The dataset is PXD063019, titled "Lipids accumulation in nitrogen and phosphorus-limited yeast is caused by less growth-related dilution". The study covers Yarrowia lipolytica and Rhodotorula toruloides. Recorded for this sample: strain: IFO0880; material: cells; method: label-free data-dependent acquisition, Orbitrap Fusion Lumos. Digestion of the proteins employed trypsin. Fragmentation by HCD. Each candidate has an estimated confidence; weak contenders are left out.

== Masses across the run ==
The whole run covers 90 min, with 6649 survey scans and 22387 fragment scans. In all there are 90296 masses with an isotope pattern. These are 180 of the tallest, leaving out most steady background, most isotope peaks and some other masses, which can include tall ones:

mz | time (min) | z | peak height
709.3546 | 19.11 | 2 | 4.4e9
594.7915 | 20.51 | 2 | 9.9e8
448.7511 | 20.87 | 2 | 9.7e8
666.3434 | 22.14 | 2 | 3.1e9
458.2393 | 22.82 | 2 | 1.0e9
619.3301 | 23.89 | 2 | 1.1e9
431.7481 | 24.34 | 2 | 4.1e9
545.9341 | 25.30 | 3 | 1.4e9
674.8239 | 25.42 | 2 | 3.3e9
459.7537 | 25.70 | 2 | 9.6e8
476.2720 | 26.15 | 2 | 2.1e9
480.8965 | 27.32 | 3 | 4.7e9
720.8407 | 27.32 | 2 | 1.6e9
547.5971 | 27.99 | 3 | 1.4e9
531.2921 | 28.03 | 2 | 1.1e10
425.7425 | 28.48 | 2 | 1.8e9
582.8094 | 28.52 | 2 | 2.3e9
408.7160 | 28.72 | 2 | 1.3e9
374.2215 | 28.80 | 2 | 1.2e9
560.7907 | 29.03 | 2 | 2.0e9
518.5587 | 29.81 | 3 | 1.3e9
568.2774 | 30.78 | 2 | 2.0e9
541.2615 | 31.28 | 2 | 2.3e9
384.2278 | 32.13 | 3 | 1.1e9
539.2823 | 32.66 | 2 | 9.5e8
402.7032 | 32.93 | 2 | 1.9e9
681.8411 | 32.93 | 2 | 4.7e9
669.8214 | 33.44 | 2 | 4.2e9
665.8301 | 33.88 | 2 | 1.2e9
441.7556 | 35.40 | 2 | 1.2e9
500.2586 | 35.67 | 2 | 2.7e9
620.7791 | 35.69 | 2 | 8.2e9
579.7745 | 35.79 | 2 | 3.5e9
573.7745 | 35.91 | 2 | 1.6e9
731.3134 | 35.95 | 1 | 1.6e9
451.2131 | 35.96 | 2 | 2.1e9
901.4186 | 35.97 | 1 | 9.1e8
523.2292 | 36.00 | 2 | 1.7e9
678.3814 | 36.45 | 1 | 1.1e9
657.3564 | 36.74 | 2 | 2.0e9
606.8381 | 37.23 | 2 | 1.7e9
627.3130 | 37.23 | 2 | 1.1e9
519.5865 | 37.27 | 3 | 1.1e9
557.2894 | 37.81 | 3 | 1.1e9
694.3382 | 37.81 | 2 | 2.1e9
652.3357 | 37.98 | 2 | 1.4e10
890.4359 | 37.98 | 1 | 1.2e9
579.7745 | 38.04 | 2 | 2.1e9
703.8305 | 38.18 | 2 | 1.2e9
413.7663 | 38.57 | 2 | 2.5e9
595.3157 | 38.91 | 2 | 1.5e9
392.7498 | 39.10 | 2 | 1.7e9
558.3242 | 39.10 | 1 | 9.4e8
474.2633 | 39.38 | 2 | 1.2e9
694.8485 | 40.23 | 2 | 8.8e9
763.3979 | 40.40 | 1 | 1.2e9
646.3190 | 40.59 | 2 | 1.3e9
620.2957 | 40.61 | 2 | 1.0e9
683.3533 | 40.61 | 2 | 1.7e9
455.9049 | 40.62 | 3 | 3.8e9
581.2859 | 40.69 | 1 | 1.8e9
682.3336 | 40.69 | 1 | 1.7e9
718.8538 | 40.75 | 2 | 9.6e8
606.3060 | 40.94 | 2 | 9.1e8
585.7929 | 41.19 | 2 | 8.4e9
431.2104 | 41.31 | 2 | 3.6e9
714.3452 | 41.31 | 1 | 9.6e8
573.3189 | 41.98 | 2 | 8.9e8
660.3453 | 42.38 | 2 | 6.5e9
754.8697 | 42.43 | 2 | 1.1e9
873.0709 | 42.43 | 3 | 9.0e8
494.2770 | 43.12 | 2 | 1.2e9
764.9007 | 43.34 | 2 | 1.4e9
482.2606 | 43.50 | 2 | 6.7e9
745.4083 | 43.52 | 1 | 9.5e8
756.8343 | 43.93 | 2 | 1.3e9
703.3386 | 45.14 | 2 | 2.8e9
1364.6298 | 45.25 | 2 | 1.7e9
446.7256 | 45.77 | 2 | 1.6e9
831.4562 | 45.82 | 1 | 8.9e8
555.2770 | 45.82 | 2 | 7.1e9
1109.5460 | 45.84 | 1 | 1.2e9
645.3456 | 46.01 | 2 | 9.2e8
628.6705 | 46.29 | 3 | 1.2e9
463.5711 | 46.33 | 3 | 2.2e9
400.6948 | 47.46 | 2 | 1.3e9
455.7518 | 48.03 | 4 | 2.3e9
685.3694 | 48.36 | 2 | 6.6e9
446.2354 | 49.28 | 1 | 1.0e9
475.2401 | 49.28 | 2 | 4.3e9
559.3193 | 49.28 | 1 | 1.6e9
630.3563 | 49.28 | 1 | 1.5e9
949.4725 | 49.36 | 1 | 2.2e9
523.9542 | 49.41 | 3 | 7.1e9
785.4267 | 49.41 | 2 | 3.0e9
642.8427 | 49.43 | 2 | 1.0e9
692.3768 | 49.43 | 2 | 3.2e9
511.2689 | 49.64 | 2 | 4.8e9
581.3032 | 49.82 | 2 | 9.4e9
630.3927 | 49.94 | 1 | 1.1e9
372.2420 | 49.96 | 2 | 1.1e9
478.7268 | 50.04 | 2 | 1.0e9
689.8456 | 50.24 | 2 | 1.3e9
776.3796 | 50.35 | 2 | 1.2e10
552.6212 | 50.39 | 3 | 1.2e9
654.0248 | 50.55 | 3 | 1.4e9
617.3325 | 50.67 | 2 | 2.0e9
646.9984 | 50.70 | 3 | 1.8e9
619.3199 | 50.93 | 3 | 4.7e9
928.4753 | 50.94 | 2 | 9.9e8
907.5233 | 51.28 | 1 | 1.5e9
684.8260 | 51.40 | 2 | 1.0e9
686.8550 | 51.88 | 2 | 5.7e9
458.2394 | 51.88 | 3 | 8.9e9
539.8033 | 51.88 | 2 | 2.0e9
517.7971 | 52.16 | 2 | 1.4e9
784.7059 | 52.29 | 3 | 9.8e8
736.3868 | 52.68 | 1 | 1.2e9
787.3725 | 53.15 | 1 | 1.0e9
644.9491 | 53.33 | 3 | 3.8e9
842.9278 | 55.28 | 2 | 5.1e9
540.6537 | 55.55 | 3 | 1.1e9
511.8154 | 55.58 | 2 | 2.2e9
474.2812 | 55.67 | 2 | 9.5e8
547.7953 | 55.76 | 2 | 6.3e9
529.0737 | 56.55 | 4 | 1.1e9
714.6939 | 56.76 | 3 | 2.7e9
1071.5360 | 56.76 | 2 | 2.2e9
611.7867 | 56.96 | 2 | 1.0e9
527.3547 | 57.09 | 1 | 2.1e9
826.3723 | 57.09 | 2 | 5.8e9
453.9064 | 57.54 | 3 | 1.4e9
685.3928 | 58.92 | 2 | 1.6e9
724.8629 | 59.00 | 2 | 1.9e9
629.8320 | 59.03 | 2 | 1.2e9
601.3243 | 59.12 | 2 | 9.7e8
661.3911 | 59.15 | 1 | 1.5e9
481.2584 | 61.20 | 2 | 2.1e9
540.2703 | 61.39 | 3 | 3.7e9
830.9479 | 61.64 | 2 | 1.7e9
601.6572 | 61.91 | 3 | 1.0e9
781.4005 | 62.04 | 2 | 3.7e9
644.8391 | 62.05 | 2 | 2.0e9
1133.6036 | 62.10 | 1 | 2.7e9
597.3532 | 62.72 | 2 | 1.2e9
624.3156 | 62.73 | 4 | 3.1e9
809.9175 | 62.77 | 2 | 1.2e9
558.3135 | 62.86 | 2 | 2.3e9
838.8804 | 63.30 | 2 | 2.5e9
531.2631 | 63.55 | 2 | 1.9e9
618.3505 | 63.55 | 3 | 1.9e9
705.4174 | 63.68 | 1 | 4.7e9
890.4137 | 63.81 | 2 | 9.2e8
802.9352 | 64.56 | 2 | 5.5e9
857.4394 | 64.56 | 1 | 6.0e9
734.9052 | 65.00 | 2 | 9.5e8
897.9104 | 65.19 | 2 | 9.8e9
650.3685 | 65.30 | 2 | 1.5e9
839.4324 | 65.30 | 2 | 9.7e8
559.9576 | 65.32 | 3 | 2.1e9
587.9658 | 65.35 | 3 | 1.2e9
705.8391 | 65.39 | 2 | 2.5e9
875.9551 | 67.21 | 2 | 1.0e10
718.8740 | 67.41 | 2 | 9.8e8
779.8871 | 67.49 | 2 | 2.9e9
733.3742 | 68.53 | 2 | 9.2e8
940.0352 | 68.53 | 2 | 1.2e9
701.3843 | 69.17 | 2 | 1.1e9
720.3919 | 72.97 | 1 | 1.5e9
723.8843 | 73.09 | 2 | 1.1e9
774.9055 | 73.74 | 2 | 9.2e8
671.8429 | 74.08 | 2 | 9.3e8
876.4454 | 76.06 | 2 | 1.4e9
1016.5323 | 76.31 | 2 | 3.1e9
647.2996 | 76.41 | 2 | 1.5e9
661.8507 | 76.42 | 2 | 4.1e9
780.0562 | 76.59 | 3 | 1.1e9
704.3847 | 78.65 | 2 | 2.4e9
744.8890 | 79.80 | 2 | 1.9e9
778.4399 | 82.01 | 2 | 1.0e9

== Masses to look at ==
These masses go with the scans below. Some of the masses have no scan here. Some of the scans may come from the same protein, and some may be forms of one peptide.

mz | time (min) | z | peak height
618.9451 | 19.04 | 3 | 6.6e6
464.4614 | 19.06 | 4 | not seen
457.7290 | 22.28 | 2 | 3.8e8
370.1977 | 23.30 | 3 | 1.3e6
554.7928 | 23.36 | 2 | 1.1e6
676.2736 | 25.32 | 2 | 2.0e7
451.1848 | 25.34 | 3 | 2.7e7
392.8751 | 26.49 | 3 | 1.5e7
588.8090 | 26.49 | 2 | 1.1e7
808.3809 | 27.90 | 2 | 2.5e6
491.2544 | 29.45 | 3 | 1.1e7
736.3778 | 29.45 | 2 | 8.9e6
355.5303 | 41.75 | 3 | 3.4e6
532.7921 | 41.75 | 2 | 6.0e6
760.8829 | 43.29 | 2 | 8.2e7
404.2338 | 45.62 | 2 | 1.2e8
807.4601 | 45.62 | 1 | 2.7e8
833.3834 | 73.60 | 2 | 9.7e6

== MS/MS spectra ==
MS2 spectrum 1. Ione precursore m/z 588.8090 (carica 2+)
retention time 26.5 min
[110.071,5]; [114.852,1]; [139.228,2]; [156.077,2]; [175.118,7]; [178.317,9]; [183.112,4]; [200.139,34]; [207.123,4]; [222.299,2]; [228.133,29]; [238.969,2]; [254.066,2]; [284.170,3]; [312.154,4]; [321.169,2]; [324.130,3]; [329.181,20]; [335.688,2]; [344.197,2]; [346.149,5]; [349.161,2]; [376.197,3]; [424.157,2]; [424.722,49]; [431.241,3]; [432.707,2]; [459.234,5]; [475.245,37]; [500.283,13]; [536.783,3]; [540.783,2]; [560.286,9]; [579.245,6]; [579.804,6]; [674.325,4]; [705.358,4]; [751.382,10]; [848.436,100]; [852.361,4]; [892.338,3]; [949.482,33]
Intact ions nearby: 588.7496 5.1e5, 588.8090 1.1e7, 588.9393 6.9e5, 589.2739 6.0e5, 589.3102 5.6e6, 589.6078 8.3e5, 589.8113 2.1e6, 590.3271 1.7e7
Rank 1: NITPGGHPLDR [secure, 99%]
Protein: GPR1/FUN34/yaaH family-domain containing protein (AAT19DRAFT_13824, A0A2T0A9X5)
Fragment assignments:
110.071	Imm-H
175.118	y1
200.139	a2
228.133	b2
312.154	b3-NH3
329.181	b3
349.161	internal-PGGH
376.197	y7++
424.722	y8++
475.245	y9++
500.283	y4
579.804	parent-H2O++
751.382	y7
848.436	y8
949.482	y9

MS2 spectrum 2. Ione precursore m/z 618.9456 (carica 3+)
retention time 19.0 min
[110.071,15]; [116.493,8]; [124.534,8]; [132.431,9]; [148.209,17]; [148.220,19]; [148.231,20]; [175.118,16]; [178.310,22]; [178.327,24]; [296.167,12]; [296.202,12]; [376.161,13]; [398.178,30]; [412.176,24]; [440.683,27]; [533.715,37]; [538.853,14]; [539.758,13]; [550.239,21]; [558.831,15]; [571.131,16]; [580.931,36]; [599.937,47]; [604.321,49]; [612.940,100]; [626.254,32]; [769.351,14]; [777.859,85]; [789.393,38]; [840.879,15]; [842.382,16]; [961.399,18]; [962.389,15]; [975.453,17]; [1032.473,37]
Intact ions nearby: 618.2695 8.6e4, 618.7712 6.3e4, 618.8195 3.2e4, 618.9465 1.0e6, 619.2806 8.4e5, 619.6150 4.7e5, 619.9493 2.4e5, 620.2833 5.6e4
Rank 1: GGGEGGRDHGGEGQGSWVR [probable, 90%]
Protein: Set1 complex component ash2 (FGENESH: predicted gene_12.189, A0A0K3CMG4)
Fragment assignments:
110.071	Imm-H
175.118	y1
412.176	b9++
440.683	b10++
533.715	b12++
580.931	y17+++
599.937	y18+++
604.321	y5
612.940	parent-H2O+++
626.254	b14++
769.351	y15-NH3++
777.859	y15++
789.393	y7
842.382	y16++
975.453	y9
1032.473	y10

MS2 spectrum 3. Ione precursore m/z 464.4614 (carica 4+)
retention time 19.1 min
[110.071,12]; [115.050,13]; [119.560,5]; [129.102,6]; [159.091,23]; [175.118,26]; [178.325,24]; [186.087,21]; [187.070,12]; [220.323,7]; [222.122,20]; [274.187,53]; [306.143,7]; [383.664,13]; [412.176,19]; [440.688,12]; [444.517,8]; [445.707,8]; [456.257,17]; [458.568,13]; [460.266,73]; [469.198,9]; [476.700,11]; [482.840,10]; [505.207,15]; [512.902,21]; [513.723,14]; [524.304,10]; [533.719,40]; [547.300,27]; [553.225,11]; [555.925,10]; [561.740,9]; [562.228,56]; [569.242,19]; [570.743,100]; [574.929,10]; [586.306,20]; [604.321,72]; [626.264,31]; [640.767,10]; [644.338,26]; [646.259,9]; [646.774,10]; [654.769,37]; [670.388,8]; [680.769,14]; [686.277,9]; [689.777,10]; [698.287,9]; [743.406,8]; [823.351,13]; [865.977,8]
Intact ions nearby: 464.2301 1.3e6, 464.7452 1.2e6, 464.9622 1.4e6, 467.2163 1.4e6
Same neutral mass as scan 2, in a different charge state and at about the same time. Recurring here: that scan's b9++, b10++, b12++, b14++, y1 and y5.
Rank 1: GGGEGGRDHGGEGQGSWVR [secure, 99%]
Protein: Set1 complex component ash2 (FGENESH: predicted gene_12.189, A0A0K3CMG4)
Fragment assignments:
110.071	Imm-H
115.050	b2
159.091	Imm-W
175.118	y1
186.087	internal-GQ
187.070	internal-GE
222.122	y3-NH3++
274.187	y2
412.176	b9++
440.688	b10++
460.266	y3
469.198	b11++
533.719	b12++
547.300	y4
553.225	b13-H2O++
562.228	b13++
586.306	y5-H2O
604.321	y5
626.264	b14++
646.259	b15-NH3++
654.769	b15++
686.277	b8
689.777	b16-NH3++
698.287	b16++
823.351	b9

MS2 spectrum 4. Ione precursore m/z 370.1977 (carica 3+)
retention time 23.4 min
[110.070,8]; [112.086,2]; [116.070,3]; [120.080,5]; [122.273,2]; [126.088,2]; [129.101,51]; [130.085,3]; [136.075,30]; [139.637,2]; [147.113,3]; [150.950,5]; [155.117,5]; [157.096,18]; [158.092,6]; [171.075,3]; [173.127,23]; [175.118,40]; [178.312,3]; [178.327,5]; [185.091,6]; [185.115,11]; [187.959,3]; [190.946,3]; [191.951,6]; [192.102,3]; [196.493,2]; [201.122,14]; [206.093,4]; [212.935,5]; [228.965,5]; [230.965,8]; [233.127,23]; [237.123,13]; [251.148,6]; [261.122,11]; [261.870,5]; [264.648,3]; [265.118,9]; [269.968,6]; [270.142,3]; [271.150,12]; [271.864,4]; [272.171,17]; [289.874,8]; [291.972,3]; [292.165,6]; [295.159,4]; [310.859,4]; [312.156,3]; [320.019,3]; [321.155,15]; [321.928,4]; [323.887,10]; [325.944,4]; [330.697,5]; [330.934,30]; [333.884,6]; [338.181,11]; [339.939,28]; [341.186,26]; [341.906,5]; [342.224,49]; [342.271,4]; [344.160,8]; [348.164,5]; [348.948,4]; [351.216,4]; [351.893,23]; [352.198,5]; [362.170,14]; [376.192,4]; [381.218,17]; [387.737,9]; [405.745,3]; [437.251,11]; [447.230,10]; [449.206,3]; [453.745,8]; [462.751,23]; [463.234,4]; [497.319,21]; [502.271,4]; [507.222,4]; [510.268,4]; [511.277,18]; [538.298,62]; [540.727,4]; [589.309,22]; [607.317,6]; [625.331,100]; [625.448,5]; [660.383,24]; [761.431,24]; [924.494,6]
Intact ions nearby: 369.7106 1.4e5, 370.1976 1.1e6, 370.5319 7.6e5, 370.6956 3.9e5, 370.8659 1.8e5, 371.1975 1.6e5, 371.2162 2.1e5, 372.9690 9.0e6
Rank 1: SPYTYKPPR [secure, 99%]
Protein: Set1 complex component ash2 (FGENESH: predicted gene_12.189, A0A0K3CMG4)
Fragment assignments:
112.086	Imm-R-NH3
136.075	Imm-Y
157.096	a2
158.092	y1-NH3
175.118	y1
185.091	b2
185.115	y3++
272.171	y2
330.697	y5++
341.186	y8+++
351.216	y3-H2O
352.198	y3-NH3
362.170	b6-NH3++
381.218	y6++
449.206	b4
453.745	y7-H2O++
462.751	y7++
497.319	y4
502.271	y8-H2O++
511.277	y8++
660.383	y5
761.431	y6
924.494	y7

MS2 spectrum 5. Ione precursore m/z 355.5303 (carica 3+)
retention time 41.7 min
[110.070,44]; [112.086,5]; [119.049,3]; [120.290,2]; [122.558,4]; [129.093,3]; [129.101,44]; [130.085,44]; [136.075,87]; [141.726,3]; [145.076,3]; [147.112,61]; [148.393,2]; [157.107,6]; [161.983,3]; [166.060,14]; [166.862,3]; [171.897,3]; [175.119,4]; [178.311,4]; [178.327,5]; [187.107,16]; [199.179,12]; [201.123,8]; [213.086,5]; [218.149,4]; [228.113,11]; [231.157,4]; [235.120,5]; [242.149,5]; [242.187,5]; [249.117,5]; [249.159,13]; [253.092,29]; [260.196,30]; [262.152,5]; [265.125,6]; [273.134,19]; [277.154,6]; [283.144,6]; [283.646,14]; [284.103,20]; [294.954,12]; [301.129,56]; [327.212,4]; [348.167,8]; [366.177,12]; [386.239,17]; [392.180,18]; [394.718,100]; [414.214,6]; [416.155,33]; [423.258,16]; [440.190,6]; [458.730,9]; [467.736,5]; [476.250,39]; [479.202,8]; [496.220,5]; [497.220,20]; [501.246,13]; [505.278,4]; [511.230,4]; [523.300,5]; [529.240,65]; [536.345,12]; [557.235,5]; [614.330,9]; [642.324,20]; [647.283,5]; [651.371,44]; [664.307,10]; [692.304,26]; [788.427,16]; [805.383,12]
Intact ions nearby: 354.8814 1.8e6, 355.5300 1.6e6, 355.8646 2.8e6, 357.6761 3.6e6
Rank 1: LYHDLYLK [secure, 99%]
Protein: 60S ribosomal protein l19 (Rt10032_c01g0106, A0A511K6X1)
Fragment assignments:
110.070	Imm-H
129.101	y1-H2O
130.085	y1-NH3
136.075	Imm-Y
147.112	y1
242.187	y2-H2O
249.159	a2
253.092	internal-HD
260.196	y2
265.125	b4++
273.134	internal-YH-CO
277.154	b2
301.129	internal-YH
366.177	internal-HDL
392.180	internal-DLY
394.718	y6++
414.214	b3
416.155	internal-YHD
423.258	y3
467.736	y7-NH3++
476.250	y7++
501.246	a4
511.230	b4-H2O
529.240	b4
536.345	y4
614.330	a5
642.324	b5
651.371	y5
788.427	y6
805.383	b6

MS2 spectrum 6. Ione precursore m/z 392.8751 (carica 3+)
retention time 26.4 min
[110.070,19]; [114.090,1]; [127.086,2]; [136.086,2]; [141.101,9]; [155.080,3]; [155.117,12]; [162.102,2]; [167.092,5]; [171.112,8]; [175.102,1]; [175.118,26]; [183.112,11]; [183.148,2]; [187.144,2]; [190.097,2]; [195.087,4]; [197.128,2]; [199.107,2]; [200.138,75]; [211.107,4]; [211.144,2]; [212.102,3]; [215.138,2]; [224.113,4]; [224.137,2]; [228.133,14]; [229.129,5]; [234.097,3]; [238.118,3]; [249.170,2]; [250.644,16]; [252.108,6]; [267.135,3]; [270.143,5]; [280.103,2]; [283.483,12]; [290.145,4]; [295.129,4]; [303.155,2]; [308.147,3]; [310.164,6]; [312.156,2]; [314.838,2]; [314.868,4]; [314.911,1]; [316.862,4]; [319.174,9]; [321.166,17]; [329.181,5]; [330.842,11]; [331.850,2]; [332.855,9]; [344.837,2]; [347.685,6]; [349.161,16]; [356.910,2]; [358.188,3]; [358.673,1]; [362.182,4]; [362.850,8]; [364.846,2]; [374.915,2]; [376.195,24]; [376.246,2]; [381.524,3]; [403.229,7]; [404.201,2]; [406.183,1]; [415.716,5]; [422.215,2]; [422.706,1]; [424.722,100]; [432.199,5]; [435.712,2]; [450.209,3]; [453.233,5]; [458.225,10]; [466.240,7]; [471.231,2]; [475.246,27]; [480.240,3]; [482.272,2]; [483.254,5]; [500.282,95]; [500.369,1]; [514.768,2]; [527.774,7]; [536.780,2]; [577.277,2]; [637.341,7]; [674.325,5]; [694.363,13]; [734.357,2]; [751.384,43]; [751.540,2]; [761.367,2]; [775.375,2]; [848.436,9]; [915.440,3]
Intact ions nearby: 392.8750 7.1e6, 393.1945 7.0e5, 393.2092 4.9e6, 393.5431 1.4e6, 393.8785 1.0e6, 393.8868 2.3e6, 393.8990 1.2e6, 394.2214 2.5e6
Same neutral mass as scan 1, at another charge and at about the same time. Shared peaks include scan 1's b3, y1, y4, y7, y7++, y8, y8++ and y9++.
Rank 1: NITPGGHPLDR [secure, 99%]
Protein: GPR1/FUN34/yaaH family-domain containing protein (AAT19DRAFT_13824, A0A2T0A9X5)
Fragment assignments:
110.070	Imm-H
127.086	internal-PG-CO
155.080	internal-PG
167.092	internal-GH-CO
171.112	internal-TP-CO
175.118	y1
183.148	internal-PL-CO
187.144	internal-IT-CO
195.087	internal-GH
197.128	internal-IT-H2O
199.107	internal-TP
200.138	a2
211.107	b2-NH3
211.144	internal-PL
212.102	internal-PGG
215.138	internal-IT
228.133	b2
250.644	y4++
252.108	internal-GGH
283.483	y8+++
290.145	y2
312.156	b3-NH3
319.174	y5++
329.181	b3
347.685	y6++
349.161	internal-PGGH
376.195	y7++
403.229	y3
415.716	y8-H2O++
424.722	y8++
466.240	y9-H2O++
475.246	y9++
482.272	y4-H2O
483.254	b5
500.282	y4
637.341	y5
694.363	y6
734.357	y7-NH3
751.384	y7
848.436	y8

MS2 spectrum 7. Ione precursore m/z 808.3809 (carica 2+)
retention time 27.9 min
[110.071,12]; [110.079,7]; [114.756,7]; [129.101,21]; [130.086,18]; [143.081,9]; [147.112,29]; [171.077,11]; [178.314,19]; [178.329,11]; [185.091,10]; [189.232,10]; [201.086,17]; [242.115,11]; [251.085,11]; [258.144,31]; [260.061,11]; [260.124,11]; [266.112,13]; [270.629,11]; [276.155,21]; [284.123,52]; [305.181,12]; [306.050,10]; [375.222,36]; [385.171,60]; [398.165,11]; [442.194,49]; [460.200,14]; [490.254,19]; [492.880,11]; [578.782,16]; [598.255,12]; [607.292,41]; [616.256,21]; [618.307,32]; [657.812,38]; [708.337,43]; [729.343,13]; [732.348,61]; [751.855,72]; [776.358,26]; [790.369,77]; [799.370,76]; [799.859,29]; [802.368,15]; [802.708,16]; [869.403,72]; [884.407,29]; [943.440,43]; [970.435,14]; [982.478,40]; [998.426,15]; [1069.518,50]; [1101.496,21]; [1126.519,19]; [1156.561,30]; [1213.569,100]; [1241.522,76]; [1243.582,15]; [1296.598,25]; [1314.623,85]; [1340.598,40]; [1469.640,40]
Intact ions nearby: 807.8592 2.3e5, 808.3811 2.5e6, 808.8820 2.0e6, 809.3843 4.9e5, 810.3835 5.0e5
Rank 1: [Acetyl]-ASTTGSSLHNGADVEK [secure, 99%]
Protein: GPR1/FUN34/yaaH family-domain containing protein (AAT19DRAFT_13824, A0A2T0A9X5)
Fragment assignments:
110.071	Imm-H
129.101	y1-H2O
130.086	y1-NH3
147.112	y1
201.086	b2
258.144	y2-H2O
260.124	internal-TTG
276.155	y2
284.123	b3-H2O
375.222	y3
385.171	b4-H2O
442.194	b5-H2O
460.200	b5
490.254	y4
578.782	y11++
607.292	y12++
616.256	b7-H2O
618.307	y6
657.812	y13++
708.337	y14++
729.343	b8-H2O
732.348	y7
751.855	y15++
799.370	parent-H2O++
799.859	parent-NH3++
869.403	y8
884.407	b9
982.478	y9
1069.518	y10
1126.519	b12
1156.561	y11
1213.569	y12
1241.522	b13
1296.598	y13-H2O
1314.623	y13
1340.598	b14
1469.640	b15

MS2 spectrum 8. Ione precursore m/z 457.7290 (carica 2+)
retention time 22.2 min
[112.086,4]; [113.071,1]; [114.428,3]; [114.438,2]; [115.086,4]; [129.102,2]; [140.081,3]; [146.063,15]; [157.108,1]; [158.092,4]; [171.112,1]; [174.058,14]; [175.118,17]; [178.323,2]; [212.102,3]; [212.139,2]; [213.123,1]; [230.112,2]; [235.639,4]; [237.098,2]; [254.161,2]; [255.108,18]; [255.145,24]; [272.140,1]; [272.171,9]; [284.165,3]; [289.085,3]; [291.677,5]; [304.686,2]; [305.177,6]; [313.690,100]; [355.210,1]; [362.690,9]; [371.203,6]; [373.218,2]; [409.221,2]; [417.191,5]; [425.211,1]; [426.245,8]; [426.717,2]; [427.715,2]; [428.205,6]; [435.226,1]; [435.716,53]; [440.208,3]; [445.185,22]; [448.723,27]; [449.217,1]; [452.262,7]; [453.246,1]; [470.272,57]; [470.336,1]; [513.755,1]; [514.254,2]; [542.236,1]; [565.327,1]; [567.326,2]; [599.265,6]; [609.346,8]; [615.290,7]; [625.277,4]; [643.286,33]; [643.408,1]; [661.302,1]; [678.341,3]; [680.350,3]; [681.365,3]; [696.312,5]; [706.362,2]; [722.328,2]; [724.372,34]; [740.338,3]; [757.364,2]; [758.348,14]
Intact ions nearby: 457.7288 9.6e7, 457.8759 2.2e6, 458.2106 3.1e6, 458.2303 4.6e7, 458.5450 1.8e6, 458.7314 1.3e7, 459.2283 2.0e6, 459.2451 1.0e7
Rank 1: [Acetyl]-MDRPTPR [secure, 99%]
Protein: DNA replication factor A subunit Ssb3 (FGENESH: predicted gene_1.217, A0A061AG45)
Fragment assignments:
112.086	Imm-R-NH3
146.063	a1
157.108	y1-H2O
158.092	y1-NH3
174.058	b1
175.118	y1
235.639	y4++
254.161	y2-H2O
255.145	y2-NH3
272.171	y2
289.085	b2
304.686	y5-H2O++
305.177	y5-NH3++
313.690	y5++
355.210	y3-H2O
362.690	y6-NH3++
371.203	y6++
373.218	y3
417.191	a3
445.185	b3
448.723	parent-H2O++
449.217	parent-NH3++
452.262	y4-H2O
453.246	y4-NH3
470.272	y4
542.236	b4
609.346	y5-NH3
615.290	a5
625.277	b5-H2O
643.286	b5
722.328	b6-H2O
724.372	y6-NH3
740.338	b6

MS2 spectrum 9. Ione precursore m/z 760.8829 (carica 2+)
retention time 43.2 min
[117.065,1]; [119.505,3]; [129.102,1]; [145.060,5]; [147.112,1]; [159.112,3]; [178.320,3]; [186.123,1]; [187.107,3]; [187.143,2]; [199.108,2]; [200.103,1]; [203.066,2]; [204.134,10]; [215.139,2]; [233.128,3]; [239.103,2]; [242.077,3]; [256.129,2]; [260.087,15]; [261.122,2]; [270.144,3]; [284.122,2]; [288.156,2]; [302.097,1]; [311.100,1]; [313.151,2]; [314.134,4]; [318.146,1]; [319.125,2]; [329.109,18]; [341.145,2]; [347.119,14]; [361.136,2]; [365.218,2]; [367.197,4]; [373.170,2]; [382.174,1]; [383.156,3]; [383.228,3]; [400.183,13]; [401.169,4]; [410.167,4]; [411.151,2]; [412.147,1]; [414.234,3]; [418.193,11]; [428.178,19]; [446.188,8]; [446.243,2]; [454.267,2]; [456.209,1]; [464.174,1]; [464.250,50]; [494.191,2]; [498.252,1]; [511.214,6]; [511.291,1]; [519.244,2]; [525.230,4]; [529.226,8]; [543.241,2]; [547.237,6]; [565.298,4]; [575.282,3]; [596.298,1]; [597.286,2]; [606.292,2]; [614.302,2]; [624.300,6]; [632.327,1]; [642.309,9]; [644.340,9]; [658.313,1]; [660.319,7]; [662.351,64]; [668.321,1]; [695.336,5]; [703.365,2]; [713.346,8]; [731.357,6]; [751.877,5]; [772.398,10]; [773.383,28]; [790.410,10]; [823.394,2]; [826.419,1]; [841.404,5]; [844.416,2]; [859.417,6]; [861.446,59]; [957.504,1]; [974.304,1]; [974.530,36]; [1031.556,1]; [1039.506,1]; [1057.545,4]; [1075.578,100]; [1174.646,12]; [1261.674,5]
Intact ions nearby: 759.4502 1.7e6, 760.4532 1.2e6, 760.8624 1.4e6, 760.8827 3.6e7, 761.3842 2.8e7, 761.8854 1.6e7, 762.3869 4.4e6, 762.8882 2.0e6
Rank 1: SGDSVTLAQPTPYGK [secure, 99%]
Protein: Set1 complex component ash2 (FGENESH: predicted gene_12.189, A0A0K3CMG4)
Fragment assignments:
117.065	a2
129.102	y1-H2O
145.060	b2
147.112	y1
186.123	y2-H2O
187.107	y2-NH3
187.143	internal-TL-CO
199.108	internal-PT
200.103	internal-AQ
203.066	internal-DS
204.134	y2
215.139	internal-TL
233.128	internal-PY-CO
242.077	b3-H2O
260.087	b3
261.122	internal-PY
270.144	internal-SVT-H2O
288.156	internal-SVT
318.146	internal-PYG
319.125	a4
329.109	b4-H2O
347.119	b4
367.197	y3
414.234	internal-TLAQ
418.193	a5
428.178	b5-H2O
446.188	b5
446.243	y4-H2O
464.250	y4
519.244	a6
529.226	b6-H2O
547.237	b6
565.298	y5
632.327	a7
642.309	b7-H2O
644.340	y6-H2O
660.319	b7
662.351	y6
703.365	a8
713.346	b8-H2O
731.357	b8
751.877	parent-H2O++
772.398	y7-H2O
773.383	y7-NH3
790.410	y7
841.404	b9-H2O
844.416	y8-NH3
859.417	b9
861.446	y8
957.504	y9-NH3
974.530	y9
1039.506	b11-H2O
1075.578	y10
1174.646	y11
1261.674	y12

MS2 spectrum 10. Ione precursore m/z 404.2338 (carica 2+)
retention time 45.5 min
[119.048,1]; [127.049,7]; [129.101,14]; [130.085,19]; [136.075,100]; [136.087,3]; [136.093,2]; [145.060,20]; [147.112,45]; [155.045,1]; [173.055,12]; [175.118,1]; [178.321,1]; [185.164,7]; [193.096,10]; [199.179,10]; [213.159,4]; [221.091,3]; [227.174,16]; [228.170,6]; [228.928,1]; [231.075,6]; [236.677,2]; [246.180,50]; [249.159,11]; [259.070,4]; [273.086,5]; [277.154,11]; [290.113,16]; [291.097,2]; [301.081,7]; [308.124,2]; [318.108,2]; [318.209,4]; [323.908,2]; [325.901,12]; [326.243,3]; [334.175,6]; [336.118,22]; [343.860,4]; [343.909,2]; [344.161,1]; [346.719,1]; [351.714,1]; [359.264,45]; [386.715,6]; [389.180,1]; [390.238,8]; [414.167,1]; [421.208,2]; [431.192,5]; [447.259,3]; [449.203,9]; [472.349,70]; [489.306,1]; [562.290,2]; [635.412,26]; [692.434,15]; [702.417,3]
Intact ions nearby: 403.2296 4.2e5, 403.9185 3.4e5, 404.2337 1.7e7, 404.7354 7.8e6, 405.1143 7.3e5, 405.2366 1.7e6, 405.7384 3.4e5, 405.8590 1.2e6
Rank 1: DGYIIVK [secure, 99%]
Protein: 60S ribosomal protein l19 (Rt10032_c01g0106, A0A511K6X1)
Fragment assignments:
129.101	y1-H2O
130.085	y1-NH3
136.075	Imm-Y
145.060	a2
147.112	y1
155.045	b2-H2O
173.055	b2
185.164	internal-IV-CO
193.096	internal-GY-CO
199.179	internal-II-CO
213.159	internal-IV
221.091	internal-GY
227.174	internal-II
228.170	y2-H2O
236.677	y4++
246.180	y2
249.159	internal-YI-CO
277.154	internal-YI
308.124	a3
318.108	b3-H2O
318.209	y5++
326.243	internal-IIV
334.175	internal-GYI
336.118	b3
346.719	y6++
359.264	y3
390.238	internal-YII
421.208	a4
431.192	b4-H2O
447.259	internal-GYII
449.203	b4
472.349	y4
489.306	internal-YIIV
562.290	b5
635.412	y5
692.434	y6

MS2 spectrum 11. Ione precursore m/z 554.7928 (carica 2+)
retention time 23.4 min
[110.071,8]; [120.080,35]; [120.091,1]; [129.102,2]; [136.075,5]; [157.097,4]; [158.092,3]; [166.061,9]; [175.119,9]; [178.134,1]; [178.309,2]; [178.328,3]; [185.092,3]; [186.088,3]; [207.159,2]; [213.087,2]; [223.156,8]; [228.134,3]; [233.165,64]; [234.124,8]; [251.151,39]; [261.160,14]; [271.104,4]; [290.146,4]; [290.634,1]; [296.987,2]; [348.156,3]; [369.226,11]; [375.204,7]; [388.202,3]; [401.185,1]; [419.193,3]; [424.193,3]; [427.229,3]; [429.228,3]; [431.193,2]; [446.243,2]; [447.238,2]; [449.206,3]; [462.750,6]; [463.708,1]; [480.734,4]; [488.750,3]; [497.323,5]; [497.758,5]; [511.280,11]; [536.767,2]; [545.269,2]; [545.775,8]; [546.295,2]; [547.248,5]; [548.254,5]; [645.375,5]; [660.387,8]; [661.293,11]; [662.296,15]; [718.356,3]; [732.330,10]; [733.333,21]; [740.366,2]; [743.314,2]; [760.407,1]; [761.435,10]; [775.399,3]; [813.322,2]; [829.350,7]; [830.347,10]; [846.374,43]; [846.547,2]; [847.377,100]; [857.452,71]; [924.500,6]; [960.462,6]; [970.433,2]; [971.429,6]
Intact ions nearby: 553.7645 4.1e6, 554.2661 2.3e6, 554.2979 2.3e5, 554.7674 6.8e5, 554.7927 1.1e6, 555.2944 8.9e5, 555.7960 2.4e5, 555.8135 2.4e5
The same neutral mass as scan 4, at another charge and at about the same time. Recurring here: scan 4's b4, y1, y4, y5, y6, y7, y7++ and y8++.
Rank 1: SPYTYKPPR [probable, 90%]
Protein: Set1 complex component ash2 (FGENESH: predicted gene_12.189, A0A0K3CMG4)
Fragment assignments:
136.075	Imm-Y
157.097	a2
158.092	y1-NH3
175.119	y1
185.092	b2
348.156	b3
369.226	y3
431.193	b4-H2O
449.206	b4
462.750	y7++
497.323	y4
511.280	y8++
660.387	y5
740.366	b6
761.435	y6
924.500	y7

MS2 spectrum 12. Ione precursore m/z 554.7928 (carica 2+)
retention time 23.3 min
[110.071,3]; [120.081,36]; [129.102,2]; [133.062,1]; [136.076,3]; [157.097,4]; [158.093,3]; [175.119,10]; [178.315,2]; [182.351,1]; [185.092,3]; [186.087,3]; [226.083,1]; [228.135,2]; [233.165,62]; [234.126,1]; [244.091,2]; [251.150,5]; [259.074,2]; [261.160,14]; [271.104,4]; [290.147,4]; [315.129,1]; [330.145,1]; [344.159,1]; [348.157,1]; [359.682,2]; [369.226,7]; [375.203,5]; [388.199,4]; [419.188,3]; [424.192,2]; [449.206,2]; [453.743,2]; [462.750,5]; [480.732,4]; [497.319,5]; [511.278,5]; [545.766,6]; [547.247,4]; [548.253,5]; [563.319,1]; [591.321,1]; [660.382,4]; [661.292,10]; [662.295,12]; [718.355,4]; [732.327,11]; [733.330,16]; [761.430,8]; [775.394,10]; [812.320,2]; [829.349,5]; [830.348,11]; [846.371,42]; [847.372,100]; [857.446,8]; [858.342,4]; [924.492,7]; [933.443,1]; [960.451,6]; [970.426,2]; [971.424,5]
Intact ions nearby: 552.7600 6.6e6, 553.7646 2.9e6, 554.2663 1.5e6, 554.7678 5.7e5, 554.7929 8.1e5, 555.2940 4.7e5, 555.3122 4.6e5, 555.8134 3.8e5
The same precursor as scan 11 and at about the same time. Shared peaks include that scan's y1, y3, y4, y5, y6, y7, y7++ and y8++.
Rank 1: SPYTYKPPR [probable, 90%]
Protein: Set1 complex component ash2 (FGENESH: predicted gene_12.189, A0A0K3CMG4)
Fragment assignments:
136.076	Imm-Y
157.097	a2
158.093	y1-NH3
175.119	y1
185.092	b2
330.145	b3-H2O
348.157	b3
369.226	y3
449.206	b4
453.743	y7-H2O++
462.750	y7++
497.319	y4
511.278	y8++
660.382	y5
761.430	y6
924.492	y7

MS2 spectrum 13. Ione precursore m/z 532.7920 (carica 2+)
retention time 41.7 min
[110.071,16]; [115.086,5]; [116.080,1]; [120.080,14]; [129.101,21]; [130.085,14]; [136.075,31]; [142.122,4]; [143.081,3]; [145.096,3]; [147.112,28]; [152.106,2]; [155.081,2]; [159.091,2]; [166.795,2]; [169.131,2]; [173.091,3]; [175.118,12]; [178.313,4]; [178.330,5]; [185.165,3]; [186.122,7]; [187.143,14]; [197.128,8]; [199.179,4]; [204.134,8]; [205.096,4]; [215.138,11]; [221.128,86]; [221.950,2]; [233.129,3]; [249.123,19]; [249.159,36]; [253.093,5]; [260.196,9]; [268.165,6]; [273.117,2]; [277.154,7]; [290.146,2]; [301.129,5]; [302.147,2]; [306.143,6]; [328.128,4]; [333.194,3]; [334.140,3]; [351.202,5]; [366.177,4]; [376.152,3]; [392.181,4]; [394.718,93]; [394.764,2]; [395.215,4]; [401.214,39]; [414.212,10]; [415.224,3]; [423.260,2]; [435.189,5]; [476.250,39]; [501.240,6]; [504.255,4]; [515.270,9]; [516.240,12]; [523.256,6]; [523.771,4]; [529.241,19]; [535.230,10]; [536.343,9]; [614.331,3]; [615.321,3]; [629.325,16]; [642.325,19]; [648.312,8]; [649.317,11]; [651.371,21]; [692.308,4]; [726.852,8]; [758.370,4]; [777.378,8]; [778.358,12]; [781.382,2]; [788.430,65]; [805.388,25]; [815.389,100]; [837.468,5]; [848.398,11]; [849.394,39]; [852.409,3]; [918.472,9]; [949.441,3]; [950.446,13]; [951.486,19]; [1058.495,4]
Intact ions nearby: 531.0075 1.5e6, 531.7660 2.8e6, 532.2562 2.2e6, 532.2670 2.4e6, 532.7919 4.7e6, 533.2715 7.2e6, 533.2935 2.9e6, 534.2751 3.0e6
The same neutral mass as scan 5, in a different charge state and at about the same time. The peaks in common include scan 5's y1, y2, y3, y4, y5, y6, y6++ and y7++.
Rank 1: LYHDLYLK [secure, 99%]
Protein: 60S ribosomal protein l19 (Rt10032_c01g0106, A0A511K6X1)
Fragment assignments:
110.071	Imm-H
129.101	y1-H2O
130.085	y1-NH3
136.075	Imm-Y
147.112	y1
249.159	a2
253.093	internal-HD
260.196	y2
277.154	b2
301.129	internal-YH
366.177	internal-HDL
392.181	internal-DLY
394.718	y6++
414.212	b3
423.260	y3
476.250	y7++
529.241	b4
536.343	y4
614.331	a5
642.325	b5
651.371	y5
788.430	y6
805.388	b6
918.472	b7
951.486	y7

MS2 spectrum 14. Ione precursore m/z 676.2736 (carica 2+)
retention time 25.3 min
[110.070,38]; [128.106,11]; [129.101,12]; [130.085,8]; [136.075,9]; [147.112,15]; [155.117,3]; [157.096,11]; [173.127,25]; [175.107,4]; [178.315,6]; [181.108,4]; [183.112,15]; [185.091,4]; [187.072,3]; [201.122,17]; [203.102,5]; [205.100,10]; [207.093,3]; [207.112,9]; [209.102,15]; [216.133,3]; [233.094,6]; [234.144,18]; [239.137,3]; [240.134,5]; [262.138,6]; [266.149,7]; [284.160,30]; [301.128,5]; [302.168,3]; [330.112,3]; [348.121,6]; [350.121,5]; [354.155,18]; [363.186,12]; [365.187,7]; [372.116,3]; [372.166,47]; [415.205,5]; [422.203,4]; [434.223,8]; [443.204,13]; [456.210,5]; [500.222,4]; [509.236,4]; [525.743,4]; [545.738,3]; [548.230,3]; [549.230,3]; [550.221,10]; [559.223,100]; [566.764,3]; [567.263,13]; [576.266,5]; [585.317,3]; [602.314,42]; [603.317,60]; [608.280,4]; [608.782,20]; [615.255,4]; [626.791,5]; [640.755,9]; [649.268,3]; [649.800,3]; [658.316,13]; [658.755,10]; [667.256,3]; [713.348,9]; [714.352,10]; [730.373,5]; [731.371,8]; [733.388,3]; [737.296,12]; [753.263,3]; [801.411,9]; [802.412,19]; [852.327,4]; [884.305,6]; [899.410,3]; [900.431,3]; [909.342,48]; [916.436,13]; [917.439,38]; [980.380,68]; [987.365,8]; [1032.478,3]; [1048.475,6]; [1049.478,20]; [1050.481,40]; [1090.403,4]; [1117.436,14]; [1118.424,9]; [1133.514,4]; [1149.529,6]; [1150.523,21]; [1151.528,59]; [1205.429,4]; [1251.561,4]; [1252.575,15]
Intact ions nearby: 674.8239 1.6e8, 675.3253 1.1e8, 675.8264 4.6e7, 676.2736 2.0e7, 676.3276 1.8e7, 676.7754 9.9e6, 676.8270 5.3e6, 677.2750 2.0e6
Rank 1: AYHAGDC[Nethylmaleimide]SGMSK [secure, 99%]
Protein: ISWI chromatin-remodeling complex ATPase ISW2 (AAT19DRAFT_8977, A0A2T0AIT5)
Fragment assignments:
110.070	Imm-H
129.101	y1-H2O
130.085	y1-NH3
136.075	Imm-Y
147.112	y1
207.112	a2
216.133	y2-H2O
234.144	y2
354.155	b3-H2O
365.187	y3
372.166	b3
422.203	y4
443.204	b4
500.222	b5
509.236	y5
550.221	y10-H2O++
559.223	y10++
615.255	b6
640.755	y11++
667.256	parent-H2O++
737.296	y6
852.327	y7
909.342	y8
980.380	y9
987.365	b9
1090.403	a10
1117.436	y10
1118.424	b10
1205.429	b11
Probable second peptide in the scan: VTTMDAQPAATDK (2+, m/z 674.82): b2 201.122, y2 262.138, b3 302.168, y3 363.186, y4 434.223, y6 602.314, y7 730.373, y8 801.411, y9 916.436

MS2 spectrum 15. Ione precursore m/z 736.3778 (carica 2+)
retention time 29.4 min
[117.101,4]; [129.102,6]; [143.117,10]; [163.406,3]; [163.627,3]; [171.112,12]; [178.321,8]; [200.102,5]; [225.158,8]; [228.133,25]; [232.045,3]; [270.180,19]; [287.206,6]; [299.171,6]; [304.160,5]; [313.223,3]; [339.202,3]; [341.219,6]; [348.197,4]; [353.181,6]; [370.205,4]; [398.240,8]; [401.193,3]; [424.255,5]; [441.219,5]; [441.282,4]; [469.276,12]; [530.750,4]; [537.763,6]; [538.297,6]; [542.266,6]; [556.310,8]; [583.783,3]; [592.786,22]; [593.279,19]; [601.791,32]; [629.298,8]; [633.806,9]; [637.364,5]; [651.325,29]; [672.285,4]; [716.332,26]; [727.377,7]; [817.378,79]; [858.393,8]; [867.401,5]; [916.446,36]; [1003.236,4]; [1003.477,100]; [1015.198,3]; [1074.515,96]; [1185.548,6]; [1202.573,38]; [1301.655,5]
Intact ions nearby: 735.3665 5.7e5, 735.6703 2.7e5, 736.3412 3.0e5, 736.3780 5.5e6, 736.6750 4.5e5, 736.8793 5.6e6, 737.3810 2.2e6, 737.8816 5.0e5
Rank 1: GLVQASVTSSTHER [secure, 99%]
Protein: DNA-directed RNA polymerase subunit beta (Rt10032_c15g5549, A0A511KMB6)
Fragment assignments:
143.117	a2
171.112	b2
200.102	internal-QA
228.133	internal-VQ
270.180	b3
299.171	internal-VQA
304.160	y2
341.219	internal-LVQ
398.240	b4
441.219	y3
441.282	a5
469.276	b5
537.763	y10++
538.297	b6-H2O
542.266	y4
556.310	b6
592.786	y11-H2O++
593.279	y11-NH3++
601.791	y11++
629.298	y5
637.364	b7-H2O
651.325	y12++
716.332	y6
727.377	parent-H2O++
817.378	y7
916.446	y8
1003.477	y9
1074.515	y10
1185.548	y11-NH3
1202.573	y11

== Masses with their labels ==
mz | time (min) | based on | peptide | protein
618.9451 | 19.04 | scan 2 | GGGEGGRDHGGEGQGSWVR | Set1 complex component ash2 (A0A0K3CMG4)
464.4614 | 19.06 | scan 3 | GGGEGGRDHGGEGQGSWVR | Set1 complex component ash2 (A0A0K3CMG4)
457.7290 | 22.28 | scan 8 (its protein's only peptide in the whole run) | [Acetyl]-MDRPTPR | DNA replication factor A subunit Ssb3 (A0A061AG45) (rests on one peptide)
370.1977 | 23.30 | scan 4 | SPYTYKPPR | Set1 complex component ash2 (A0A0K3CMG4)
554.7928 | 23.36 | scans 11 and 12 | SPYTYKPPR | Set1 complex component ash2 (A0A0K3CMG4)
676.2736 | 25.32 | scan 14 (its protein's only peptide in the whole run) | AYHAGDC[Nethylmaleimide]SGMSK | ISWI chromatin-remodeling complex ATPase ISW2 (A0A2T0AIT5) (rests on one peptide)
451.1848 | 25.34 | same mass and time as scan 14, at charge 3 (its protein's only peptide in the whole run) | AYHAGDC[Nethylmaleimide]SGMSK | ISWI chromatin-remodeling complex ATPase ISW2 (A0A2T0AIT5) (rests on one peptide)
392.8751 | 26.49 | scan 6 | NITPGGHPLDR | GPR1/FUN34/yaaH family-domain containing protein (A0A2T0A9X5)
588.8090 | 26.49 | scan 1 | NITPGGHPLDR | GPR1/FUN34/yaaH family-domain containing protein (A0A2T0A9X5)
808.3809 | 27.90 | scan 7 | [Acetyl]-ASTTGSSLHNGADVEK | GPR1/FUN34/yaaH family-domain containing protein (A0A2T0A9X5)
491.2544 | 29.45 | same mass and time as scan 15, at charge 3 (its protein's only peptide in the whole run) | GLVQASVTSSTHER | DNA-directed RNA polymerase subunit beta (A0A511KMB6) (rests on one peptide)
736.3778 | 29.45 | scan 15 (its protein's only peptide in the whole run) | GLVQASVTSSTHER | DNA-directed RNA polymerase subunit beta (A0A511KMB6) (rests on one peptide)
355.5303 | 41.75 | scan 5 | LYHDLYLK | 60S ribosomal protein l19 (A0A511K6X1)
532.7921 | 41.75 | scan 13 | LYHDLYLK | 60S ribosomal protein l19 (A0A511K6X1)
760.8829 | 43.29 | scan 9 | SGDSVTLAQPTPYGK | Set1 complex component ash2 (A0A0K3CMG4)
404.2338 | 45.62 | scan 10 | DGYIIVK | 60S ribosomal protein l19 (A0A511K6X1)
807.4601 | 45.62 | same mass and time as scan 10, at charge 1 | DGYIIVK | 60S ribosomal protein l19 (A0A511K6X1)
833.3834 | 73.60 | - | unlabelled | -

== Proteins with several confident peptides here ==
- Scans 1, 6 and 7: 2 peptides of GPR1/FUN34/yaaH family-domain containing protein (AAT19DRAFT_13824, A0A2T0A9X5). These scans cover residues 2-17 and 57-67 of its 318 residues.
- Scans 2, 3, 4, 9, 11 and 12: 3 peptides of Set1 complex component ash2 (FGENESH: predicted gene_12.189, A0A0K3CMG4). These scans cover residues 185-203, 230-244 and 447-455 of its 586 residues.
- Scans 5, 10 and 13: 2 peptides of 60S ribosomal protein l19 (Rt10032_c01g0106, A0A511K6X1). These scans cover residues 47-53 and 119-126 of its 202 residues.